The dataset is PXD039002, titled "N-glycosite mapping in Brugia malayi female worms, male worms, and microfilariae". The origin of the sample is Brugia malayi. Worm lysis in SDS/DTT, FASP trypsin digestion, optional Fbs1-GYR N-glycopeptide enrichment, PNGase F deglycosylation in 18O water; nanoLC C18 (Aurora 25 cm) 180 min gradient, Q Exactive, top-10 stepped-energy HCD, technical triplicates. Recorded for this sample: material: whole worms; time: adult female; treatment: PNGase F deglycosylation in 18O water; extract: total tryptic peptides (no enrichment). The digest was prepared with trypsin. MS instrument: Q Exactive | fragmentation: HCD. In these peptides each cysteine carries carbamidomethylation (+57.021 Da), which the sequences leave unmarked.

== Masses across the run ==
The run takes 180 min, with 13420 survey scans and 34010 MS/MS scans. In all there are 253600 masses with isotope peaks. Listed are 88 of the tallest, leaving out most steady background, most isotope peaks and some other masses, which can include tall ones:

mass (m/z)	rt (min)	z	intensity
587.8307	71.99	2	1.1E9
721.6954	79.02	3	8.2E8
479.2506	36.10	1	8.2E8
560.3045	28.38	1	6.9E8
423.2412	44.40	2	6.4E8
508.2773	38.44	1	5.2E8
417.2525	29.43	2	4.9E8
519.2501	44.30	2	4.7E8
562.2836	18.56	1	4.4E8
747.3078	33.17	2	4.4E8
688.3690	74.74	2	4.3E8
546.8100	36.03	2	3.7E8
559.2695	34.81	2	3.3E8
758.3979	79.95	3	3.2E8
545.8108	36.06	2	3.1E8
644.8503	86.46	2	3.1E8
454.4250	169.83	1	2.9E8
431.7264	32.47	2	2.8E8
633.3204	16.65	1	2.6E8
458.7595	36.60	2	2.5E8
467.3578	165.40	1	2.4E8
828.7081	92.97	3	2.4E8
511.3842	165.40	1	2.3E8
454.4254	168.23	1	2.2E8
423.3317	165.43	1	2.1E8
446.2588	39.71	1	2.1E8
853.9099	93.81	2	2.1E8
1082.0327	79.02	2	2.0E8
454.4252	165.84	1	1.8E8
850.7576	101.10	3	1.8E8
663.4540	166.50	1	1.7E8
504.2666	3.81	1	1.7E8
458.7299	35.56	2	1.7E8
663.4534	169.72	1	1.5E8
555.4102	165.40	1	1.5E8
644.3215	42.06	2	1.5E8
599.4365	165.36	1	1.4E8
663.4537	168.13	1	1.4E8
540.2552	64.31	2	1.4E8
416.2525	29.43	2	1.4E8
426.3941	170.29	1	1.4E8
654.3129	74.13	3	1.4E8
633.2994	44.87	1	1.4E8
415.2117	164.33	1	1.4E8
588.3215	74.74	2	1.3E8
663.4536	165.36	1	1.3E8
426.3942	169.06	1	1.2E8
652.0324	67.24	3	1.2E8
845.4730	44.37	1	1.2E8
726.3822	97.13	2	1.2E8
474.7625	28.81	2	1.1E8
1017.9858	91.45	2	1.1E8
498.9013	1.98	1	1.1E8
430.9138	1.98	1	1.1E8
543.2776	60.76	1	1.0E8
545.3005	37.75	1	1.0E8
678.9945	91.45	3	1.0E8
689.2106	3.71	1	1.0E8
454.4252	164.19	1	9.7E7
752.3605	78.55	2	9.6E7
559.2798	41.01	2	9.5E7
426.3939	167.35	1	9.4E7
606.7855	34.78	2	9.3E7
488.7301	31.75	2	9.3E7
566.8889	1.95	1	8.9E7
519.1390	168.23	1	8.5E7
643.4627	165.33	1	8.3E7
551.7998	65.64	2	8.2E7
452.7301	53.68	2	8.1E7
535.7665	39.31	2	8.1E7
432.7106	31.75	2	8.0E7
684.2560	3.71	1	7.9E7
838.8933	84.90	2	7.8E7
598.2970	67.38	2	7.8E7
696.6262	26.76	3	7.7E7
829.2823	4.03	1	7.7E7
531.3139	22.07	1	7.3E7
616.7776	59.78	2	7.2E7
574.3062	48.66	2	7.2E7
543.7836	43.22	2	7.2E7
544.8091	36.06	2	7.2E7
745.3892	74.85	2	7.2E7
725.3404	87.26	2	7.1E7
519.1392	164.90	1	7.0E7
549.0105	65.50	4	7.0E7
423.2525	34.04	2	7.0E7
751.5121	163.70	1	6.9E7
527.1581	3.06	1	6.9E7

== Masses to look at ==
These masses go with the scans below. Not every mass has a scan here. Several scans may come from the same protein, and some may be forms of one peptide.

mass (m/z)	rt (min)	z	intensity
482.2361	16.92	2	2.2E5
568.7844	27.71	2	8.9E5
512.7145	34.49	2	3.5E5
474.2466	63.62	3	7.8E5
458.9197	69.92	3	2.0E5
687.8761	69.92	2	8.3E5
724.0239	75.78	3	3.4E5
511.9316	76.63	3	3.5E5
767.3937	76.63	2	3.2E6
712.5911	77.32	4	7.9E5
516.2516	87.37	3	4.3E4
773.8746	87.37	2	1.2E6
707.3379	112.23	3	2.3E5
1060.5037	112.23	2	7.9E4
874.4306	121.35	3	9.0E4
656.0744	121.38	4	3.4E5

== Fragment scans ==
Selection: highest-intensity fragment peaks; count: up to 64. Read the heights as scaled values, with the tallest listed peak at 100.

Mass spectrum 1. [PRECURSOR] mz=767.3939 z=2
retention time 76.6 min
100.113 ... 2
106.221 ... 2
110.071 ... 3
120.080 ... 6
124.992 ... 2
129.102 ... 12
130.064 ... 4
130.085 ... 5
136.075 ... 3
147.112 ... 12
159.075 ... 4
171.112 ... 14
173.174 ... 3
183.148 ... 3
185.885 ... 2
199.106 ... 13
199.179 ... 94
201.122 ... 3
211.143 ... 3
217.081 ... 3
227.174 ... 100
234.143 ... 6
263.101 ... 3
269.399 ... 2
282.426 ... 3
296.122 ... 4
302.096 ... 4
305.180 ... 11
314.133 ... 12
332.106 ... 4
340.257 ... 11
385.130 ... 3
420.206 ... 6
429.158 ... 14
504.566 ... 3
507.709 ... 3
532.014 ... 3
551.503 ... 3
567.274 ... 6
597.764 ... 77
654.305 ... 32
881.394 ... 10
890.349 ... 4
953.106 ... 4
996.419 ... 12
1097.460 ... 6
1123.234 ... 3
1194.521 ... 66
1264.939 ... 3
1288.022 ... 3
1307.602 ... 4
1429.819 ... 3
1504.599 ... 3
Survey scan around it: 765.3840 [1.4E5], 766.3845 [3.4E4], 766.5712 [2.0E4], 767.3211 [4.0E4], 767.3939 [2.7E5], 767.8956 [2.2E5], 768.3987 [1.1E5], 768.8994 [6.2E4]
Putative peptide: LLLPTDDAQFDASK
Confidence in the match: very strong
Fragment ions: 227.174 = b2, 199.179 = a2, 597.764 = y11++, 1194.521 = y11, 654.305 = y12++, 429.158 = int. PTDD, 171.112 = int. PT-CO, 199.106 = int. PT, 147.112 = y1, 996.419 = y9, 129.102 = y1-H2O, 314.133 = int. PTD, 305.180 = y3, 340.257 = b3, 881.394 = y8, 234.143 = y2, 420.206 = y4, 120.080 = imm(F), 1097.460 = y10, 567.274 = y5, 130.085 = y1-NH3, 296.122 = int. PTD-H2O, 159.075 = int. AS, 1307.602 = y12, 332.106 = int. TDD, 302.096 = int. DDA, 263.101 = int. FD, 217.081 = int. TD, 183.148 = int. LP-CO, 211.143 = int. LP

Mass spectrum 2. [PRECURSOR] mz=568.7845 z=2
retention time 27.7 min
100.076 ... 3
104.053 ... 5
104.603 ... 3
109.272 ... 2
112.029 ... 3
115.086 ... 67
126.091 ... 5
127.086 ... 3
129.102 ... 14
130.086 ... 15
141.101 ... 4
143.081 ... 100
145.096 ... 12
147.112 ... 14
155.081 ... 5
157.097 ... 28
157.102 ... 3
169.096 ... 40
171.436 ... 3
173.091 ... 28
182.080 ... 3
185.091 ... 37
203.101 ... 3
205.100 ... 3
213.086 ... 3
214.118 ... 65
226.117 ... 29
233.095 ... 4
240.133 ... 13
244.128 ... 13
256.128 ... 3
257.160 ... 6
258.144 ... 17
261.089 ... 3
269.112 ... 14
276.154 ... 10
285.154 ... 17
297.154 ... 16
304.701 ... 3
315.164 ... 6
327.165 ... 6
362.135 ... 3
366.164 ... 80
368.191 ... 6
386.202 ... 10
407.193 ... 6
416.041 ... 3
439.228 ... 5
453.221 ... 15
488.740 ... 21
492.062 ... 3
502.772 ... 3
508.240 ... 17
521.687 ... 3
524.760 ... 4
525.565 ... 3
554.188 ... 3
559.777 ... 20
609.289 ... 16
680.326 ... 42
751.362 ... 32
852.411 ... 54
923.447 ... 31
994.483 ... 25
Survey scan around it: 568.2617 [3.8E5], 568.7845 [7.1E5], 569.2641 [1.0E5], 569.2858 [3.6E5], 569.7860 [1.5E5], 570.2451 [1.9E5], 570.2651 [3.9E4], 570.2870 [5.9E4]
Putative peptide: AAAATAATTMEK
Confidence in the match: very strong
Fragment ions: 143.081 = b2, 115.086 = a2, 214.118 = b3, 852.411 = y8, 680.326 = y6, 185.091 = int. TT-H2O, 751.362 = y7, 923.447 = y9, 226.117 = int. AAT-H2O, 173.091 = int. AT, 994.483 = y10, 488.740 = y10-H2O++, 559.777 = prec-H2O++, 258.144 = y2-H2O, 285.154 = b4, 508.240 = y4, 609.289 = y5, 130.086 = y1-NH3, 453.221 = y9-H2O++, 147.112 = y1, 129.102 = y1-H2O, 244.128 = int. AAT, 145.096 = int. AT-CO, 276.154 = y2, 386.202 = b5, 407.193 = y3, 368.191 = b5-H2O, 315.164 = int. AAAT, 257.160 = a4, 104.053 = imm(M), 155.081 = int. AT-H2O, 439.228 = b6-H2O, 233.095 = int. TM, 205.100 = int. TM-CO, 261.089 = int. ME, 362.135 = int. TME, 203.101 = int. TT

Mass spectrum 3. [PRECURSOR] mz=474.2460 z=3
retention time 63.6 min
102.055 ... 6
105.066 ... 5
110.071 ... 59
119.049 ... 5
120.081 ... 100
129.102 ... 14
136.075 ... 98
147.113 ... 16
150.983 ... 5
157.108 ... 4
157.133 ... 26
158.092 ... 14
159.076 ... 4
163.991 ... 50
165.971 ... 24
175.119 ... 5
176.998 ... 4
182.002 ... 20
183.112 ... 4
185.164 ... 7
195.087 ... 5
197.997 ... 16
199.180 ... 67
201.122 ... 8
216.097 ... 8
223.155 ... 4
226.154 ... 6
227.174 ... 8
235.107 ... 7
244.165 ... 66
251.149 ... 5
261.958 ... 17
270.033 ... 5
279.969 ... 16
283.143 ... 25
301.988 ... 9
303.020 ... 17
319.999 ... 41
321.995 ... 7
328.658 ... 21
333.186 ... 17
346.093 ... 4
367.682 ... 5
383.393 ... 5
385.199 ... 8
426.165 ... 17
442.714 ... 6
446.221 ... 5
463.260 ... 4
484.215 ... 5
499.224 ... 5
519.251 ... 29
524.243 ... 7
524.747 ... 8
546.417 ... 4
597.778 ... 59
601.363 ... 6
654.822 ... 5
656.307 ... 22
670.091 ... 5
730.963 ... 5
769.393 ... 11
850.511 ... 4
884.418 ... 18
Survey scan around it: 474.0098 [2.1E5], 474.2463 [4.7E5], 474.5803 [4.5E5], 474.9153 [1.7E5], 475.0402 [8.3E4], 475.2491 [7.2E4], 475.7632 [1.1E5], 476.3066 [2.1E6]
Putative peptide: LIFYDLHGEGTR
Confidence in the match: very strong
Fragment ions: 120.081 = imm(F), 136.075 = imm(Y), 199.180 = a2, 597.778 = y10++, 110.071 = imm(H), 519.251 = y5, 656.307 = y6, 328.658 = y6++, 884.418 = y8, 333.186 = y3, 426.165 = int. FYD, 158.092 = y1-NH3, 769.393 = y7, 385.199 = y7++, 227.174 = b2, 524.747 = y9++ M+1, 524.243 = y9++, 442.714 = y8++, 102.055 = imm(E), 251.149 = int. LH, 195.087 = int. HG, 175.119 = y1, 223.155 = int. LH-CO, 157.108 = y1-H2O, 159.076 = int. GT

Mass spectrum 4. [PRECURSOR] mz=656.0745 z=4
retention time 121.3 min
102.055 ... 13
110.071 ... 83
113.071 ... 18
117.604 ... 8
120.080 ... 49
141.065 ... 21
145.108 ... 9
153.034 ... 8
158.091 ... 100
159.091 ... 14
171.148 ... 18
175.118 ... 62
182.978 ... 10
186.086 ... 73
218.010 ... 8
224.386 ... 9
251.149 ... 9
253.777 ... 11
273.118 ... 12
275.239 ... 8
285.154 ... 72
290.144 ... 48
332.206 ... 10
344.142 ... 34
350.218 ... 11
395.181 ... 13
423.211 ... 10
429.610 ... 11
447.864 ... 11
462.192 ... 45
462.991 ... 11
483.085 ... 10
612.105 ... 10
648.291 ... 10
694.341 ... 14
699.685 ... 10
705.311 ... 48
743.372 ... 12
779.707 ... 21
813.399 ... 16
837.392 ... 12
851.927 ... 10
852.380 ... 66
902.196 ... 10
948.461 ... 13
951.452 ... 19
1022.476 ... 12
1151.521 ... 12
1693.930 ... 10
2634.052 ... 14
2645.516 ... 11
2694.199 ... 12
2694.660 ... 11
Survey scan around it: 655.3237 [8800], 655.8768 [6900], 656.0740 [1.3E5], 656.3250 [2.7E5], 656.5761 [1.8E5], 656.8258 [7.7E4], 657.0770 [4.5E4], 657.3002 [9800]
Putative peptide: NAVVEDVAWHVLHEAVFGSVGDDR
Confidence in the match: strong
Fragment ions: 158.091 = a2, 110.071 = imm(H), 186.086 = b2, 285.154 = b3, 852.380 = y8, 175.118 = y1, 120.080 = imm(F), 290.144 = y2, 705.311 = y7, 462.192 = y4, 344.142 = int. VED, 779.707 = y21+++, 951.452 = y9, 159.091 = imm(W), 395.181 = int. AWH, 102.055 = imm(E), 1151.521 = y11, 1022.476 = y10, 273.118 = y2-NH3, 350.218 = int. HVL, 423.211 = int. WHV, 648.291 = y6, 251.149 = int. LH

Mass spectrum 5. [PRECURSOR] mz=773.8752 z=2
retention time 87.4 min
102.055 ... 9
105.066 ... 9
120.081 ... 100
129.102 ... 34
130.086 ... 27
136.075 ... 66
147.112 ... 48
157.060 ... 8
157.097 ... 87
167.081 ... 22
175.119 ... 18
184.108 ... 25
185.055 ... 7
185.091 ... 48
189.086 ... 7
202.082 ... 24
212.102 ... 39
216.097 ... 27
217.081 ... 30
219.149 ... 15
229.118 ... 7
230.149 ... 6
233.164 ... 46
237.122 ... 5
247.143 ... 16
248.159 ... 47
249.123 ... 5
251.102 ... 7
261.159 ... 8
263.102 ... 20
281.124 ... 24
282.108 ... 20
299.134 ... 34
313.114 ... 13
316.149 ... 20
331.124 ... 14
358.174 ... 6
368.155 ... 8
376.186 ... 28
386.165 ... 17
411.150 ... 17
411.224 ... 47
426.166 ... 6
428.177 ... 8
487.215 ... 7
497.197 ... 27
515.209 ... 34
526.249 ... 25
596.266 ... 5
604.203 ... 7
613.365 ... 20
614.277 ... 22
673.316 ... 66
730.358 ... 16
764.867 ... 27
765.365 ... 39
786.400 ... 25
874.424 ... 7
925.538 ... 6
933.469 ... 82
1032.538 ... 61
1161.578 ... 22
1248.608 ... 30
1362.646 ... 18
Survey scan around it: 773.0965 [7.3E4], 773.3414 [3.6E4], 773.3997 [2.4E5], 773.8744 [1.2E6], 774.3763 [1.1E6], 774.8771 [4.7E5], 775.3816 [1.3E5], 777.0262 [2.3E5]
Putative peptide: SPNSEVFIFDYTK
Confidence in the match: very strong
Fragment ions: 120.081 = imm(F), 157.097 = a2, 933.469 = y7, 673.316 = y5, 136.075 = imm(Y), 1032.538 = y8, 185.091 = b2, 147.112 = y1, 411.224 = y3, 248.159 = y2, 233.164 = int. FI-CO, 212.102 = int. PN, 765.365 = prec-NH3++, 515.209 = b5, 129.102 = y1-H2O, 299.134 = b3, 217.081 = int. SE, 1248.608 = y10, 376.186 = int. EVF, 497.197 = b5-H2O, 130.086 = y1-NH3, 764.867 = prec-H2O++, 526.249 = y4, 184.108 = int. PN-CO, 786.400 = y6, 202.082 = int. NS, 281.124 = b3-H2O, 614.277 = b6, 167.081 = b2-H2O, 1161.578 = y9, 263.102 = int. FD, 282.108 = b3-NH3, 316.149 = int. SEV, 1362.646 = y11, 386.165 = b4, 247.143 = int. VF, 730.358 = y12++, 219.149 = int. VF-CO, 331.124 = int. NSE, 313.114 = int. NSE-H2O, 102.055 = imm(E), 261.159 = int. FI, 368.155 = b4-H2O, 428.177 = int. PNSE, 189.086 = int. SE-CO, 229.118 = int. EV, 487.215 = a5, 874.424 = b8, 426.166 = int. FDY, 230.149 = y2-H2O, 358.174 = int. EVF-H2O, 596.266 = b6-H2O

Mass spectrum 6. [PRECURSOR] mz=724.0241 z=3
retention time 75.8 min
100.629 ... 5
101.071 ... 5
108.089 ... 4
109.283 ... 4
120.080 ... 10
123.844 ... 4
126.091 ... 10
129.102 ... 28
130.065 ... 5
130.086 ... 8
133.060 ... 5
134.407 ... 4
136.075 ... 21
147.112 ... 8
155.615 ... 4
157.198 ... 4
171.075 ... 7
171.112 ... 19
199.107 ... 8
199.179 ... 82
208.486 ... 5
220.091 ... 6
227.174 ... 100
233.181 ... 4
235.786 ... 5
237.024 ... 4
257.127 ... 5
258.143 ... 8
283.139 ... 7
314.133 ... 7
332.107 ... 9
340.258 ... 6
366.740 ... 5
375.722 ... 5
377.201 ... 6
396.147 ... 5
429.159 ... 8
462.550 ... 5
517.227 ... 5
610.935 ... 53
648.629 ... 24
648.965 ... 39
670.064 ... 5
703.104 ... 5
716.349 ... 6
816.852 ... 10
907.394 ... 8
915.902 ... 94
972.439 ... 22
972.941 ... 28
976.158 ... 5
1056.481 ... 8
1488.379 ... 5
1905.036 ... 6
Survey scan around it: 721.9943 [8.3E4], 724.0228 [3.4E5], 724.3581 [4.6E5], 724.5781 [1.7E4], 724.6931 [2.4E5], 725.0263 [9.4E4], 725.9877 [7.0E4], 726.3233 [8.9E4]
Against scan 1, this peptide measures about 636.28 Da heavier. The peaks in common include that scan's b2, b3 and y1. Shifted by that mass, divided by the ion's charge: scan 1's y4 to 1056.481 (y9 here), y11++ to 915.902 (y16++ here), y12++ to 972.439 (y17++ here).
Putative peptide: LLLPTDDAQFDASKYDTEK
Confidence in the match: strong
Fragment ions: 227.174 = b2, 915.902 = y16++, 199.179 = a2, 610.935 = y16+++, 648.965 = y17+++ M+1, 972.941 = y17++ M+1, 129.102 = y1-H2O, 648.629 = y17+++, 972.439 = y17++, 136.075 = imm(Y), 171.112 = int. PT-CO, 816.852 = y14++, 120.080 = imm(F), 332.107 = int. TDD, 130.086 = y1-NH3, 907.394 = y16-NH3++, 1056.481 = y9, 147.112 = y1, 258.143 = y2-H2O, 199.107 = int. PT, 429.159 = int. PTDD, 314.133 = int. PTD, 377.201 = y3, 340.258 = b3, 101.071 = imm(Q)

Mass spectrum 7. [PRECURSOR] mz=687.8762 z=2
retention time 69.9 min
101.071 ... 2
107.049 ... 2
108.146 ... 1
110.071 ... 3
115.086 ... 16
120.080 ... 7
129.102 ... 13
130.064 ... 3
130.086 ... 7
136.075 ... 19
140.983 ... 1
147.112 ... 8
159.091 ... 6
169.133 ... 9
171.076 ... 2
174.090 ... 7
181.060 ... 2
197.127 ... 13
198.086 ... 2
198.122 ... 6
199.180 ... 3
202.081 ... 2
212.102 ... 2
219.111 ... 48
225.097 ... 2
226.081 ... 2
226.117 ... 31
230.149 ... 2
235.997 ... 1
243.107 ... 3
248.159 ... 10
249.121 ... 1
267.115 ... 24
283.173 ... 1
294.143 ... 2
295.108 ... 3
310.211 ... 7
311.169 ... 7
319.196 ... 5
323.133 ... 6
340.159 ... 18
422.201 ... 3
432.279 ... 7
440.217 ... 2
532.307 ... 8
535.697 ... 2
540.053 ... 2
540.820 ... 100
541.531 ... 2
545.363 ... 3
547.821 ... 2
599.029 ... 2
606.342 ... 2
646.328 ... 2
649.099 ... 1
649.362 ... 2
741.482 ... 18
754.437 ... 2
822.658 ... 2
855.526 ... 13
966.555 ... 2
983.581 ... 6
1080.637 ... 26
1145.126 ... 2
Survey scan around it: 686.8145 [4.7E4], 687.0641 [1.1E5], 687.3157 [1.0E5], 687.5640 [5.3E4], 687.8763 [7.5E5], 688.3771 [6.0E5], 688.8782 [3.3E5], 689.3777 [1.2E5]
Putative peptide: YMPQNPVLLATK
Confidence in the match: very strong
Fragment ions: 540.820 = y10++, 226.117 = int. PQ, 1080.637 = y10, 267.115 = a2, 136.075 = imm(Y), 741.482 = y7, 340.159 = int. PQN, 197.127 = int. PV, 129.102 = y1-H2O, 855.526 = y8, 248.159 = y2, 169.133 = int. PV-CO, 147.112 = y1, 532.307 = y10-NH3++, 130.086 = y1-NH3, 432.279 = y4, 310.211 = int. PVL, 311.169 = int. NPV, 198.122 = int. PQ-CO, 983.581 = y9, 319.196 = y3, 295.108 = b2, 545.363 = y5, 243.107 = int. QN, 212.102 = int. NP, 966.555 = y9-NH3, 649.362 = int. PQNPVL, 606.342 = y11++, 230.149 = y2-H2O, 101.071 = imm(Q)

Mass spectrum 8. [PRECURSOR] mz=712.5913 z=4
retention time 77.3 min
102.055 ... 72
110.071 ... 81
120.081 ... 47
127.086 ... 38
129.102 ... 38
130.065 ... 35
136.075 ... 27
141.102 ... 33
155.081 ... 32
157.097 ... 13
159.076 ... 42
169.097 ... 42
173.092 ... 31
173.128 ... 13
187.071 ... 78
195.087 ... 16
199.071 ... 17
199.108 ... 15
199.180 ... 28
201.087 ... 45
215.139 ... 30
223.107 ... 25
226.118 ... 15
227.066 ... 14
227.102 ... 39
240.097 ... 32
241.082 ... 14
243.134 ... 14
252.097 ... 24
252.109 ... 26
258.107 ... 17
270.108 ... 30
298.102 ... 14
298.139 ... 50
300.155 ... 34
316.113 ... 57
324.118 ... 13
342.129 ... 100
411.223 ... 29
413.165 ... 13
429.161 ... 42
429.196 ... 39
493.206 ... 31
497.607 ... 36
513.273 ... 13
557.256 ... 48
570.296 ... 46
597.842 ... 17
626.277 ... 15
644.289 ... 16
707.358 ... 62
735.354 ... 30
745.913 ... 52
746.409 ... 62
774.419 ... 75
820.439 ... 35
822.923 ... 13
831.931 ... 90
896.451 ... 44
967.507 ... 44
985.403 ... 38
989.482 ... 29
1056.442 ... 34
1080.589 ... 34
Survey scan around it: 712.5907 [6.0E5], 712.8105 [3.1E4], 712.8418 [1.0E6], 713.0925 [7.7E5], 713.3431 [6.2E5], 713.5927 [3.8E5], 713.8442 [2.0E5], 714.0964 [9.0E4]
Putative peptide: IGEEQSPEDAEDGPAELLFIHGGHTAK
Confidence in the match: very strong
Fragment ions: 342.129 = int. PED, 831.931 = y16++, 110.071 = imm(H), 187.071 = int. GE, 774.419 = y15++, 102.055 = imm(E), 707.358 = y7, 746.409 = y14++ M+1, 316.113 = int. GEE, 745.913 = y14++, 298.139 = int. PAE, 557.256 = b5, 120.081 = imm(F), 570.296 = y6, 201.087 = int. AE, 896.451 = y17++, 967.507 = y9, 159.076 = int. GE-CO, 169.097 = int. PA, 429.161 = int. SPED, 227.102 = int. PE, 429.196 = b4, 985.403 = b9, 127.086 = int. GP-CO, 129.102 = y1-H2O, 497.607 = y14+++, 820.439 = y8, 300.155 = b3, 1080.589 = y10, 1056.442 = b10, 141.102 = int. PA-CO, 155.081 = int. GP, 240.097 = int. EQ-H2O, 173.092 = int. TA, 215.139 = int. EL-CO, 735.354 = y21+++, 270.108 = int. DGP, 411.223 = int. PAEL, 989.482 = y19++, 252.109 = int. HGG, 258.107 = int. EQ, 644.289 = b6, 195.087 = int. HG, 199.108 = int. PE-CO, 626.277 = b6-H2O, 226.118 = int. GPA, 298.102 = int. GEE-H2O, 243.134 = int. EL, 513.273 = y5, 413.165 = int. PEDA, 324.118 = int. PED-H2O, 822.923 = y16-H2O++

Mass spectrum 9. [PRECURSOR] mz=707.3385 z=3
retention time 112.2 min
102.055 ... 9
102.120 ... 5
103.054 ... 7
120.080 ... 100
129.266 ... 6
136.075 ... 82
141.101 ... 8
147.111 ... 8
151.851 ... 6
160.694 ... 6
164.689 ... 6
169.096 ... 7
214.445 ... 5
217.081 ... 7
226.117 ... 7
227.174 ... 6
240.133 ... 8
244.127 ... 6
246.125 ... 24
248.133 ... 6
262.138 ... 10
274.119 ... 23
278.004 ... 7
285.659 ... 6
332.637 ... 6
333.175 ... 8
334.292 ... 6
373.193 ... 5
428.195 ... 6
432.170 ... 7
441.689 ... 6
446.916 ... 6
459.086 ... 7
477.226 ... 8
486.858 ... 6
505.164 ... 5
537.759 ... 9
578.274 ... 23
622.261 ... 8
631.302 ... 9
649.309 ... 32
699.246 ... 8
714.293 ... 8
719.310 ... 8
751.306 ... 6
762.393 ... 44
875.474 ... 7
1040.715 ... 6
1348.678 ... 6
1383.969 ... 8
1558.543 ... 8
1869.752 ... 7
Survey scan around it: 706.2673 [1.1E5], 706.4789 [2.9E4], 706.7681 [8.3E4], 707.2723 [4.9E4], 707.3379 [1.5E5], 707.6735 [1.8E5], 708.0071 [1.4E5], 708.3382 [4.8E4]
Putative peptide: CLSFNPYSEFILATGSADK
Confidence in the match: very strong
Fragment ions: 120.080 = imm(F), 136.075 = imm(Y), 762.393 = y8, 649.309 = y7, 246.125 = a2, 578.274 = y6, 274.119 = b2, 262.138 = y2, 631.302 = y7-H2O, 102.055 = imm(E), 147.111 = y1, 622.261 = b5, 333.175 = y3, 477.226 = y5, 719.310 = b6, 217.081 = int. SE, 875.474 = y9, 227.174 = int. IL, 244.127 = y2-H2O

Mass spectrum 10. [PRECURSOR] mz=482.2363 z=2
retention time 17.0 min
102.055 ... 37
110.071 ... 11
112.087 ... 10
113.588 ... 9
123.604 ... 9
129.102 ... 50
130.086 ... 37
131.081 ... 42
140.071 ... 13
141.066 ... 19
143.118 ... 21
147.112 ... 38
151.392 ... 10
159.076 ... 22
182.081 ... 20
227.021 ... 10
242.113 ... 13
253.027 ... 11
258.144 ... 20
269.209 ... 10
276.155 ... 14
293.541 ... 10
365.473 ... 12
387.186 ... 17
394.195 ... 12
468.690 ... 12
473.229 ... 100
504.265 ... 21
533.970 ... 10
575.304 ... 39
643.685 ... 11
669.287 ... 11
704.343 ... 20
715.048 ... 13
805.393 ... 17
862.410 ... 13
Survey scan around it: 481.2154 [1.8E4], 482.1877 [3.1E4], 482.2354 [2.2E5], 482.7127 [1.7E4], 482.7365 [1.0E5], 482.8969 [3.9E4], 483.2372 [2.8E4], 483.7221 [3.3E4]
Putative peptide: TGTEAVEEK
Confidence in the match: very strong
Fragment ions: 473.229 = prec-H2O++, 129.102 = y1-H2O, 131.081 = a2, 575.304 = y5, 147.112 = y1, 130.086 = y1-NH3, 102.055 = imm(E), 159.076 = b2, 504.265 = y4, 258.144 = y2-H2O, 704.343 = y6, 141.066 = b2-H2O, 805.393 = y7, 387.186 = y3-H2O, 276.155 = y2, 242.113 = b3-H2O, 862.410 = y8, 394.195 = y7-H2O++

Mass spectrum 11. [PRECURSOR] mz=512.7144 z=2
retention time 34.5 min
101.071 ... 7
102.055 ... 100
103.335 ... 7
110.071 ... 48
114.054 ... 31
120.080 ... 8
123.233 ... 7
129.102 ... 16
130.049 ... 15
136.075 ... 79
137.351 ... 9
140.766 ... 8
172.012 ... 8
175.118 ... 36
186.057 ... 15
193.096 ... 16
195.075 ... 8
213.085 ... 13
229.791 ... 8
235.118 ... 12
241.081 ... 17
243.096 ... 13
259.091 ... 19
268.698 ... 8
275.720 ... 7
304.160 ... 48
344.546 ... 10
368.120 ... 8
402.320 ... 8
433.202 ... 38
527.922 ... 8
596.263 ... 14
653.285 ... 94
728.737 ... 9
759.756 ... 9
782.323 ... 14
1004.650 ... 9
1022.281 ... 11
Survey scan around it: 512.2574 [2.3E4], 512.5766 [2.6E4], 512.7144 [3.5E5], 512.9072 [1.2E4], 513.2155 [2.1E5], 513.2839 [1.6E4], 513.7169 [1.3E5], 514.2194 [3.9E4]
Putative peptide: (+42.01)-AEEGYEER
Confidence in the match: very strong
Fragment ions: 102.055 = imm(E), 653.285 = y5, 136.075 = imm(Y), 304.160 = y2, 433.202 = y3, 175.118 = y1, 114.054 = b1, 259.091 = int. EE, 241.081 = int. EE-H2O, 782.323 = y6, 596.263 = y4, 243.096 = b2

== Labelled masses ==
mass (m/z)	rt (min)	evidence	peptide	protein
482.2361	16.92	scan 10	TGTEAVEEK	Bma-kars-1
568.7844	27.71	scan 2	AAAATAATTMEK	Bma-kars-1
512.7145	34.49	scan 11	(+42.01)-AEEGYEER	bma-lin-53
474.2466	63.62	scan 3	LIFYDLHGEGTR	Bma-kars-1
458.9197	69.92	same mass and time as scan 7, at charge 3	YMPQNPVLLATK	bma-lin-53
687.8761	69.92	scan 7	YMPQNPVLLATK	bma-lin-53
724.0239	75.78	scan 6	LLLPTDDAQFDASKYDTEK	bma-lin-53
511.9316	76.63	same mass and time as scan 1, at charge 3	LLLPTDDAQFDASK	bma-lin-53
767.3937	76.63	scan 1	LLLPTDDAQFDASK	bma-lin-53
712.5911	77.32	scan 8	IGEEQSPEDAEDGPAELLFIHGGHTAK	bma-lin-53
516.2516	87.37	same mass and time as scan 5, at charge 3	SPNSEVFIFDYTK	bma-lin-53
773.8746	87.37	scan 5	SPNSEVFIFDYTK	bma-lin-53
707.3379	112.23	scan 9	CLSFNPYSEFILATGSADK	bma-lin-53
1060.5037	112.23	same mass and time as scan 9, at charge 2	CLSFNPYSEFILATGSADK	bma-lin-53
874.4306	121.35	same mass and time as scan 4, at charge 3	NAVVEDVAWHVLHEAVFGSVGDDR	bma-lin-53
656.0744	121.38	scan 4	NAVVEDVAWHVLHEAVFGSVGDDR	bma-lin-53

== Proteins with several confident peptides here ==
- Scans 1, 4, 5, 6, 7, 8, 9 and 11: 8 peptides of Probable histone-binding protein lin-53 (bma-lin-53, A0A0K0IYK4). These scans cover residues 2-9, 78-96, 126-150, 222-245, 273-291 and 345-371 of its 418 residues.
- Scans 2, 3 and 10: 3 peptides of Lysine--tRNA ligase (Bma-kars-1, A0A0I9N6S0). These scans cover residues 2-10, 38-49 and 131-142 of its 579 residues.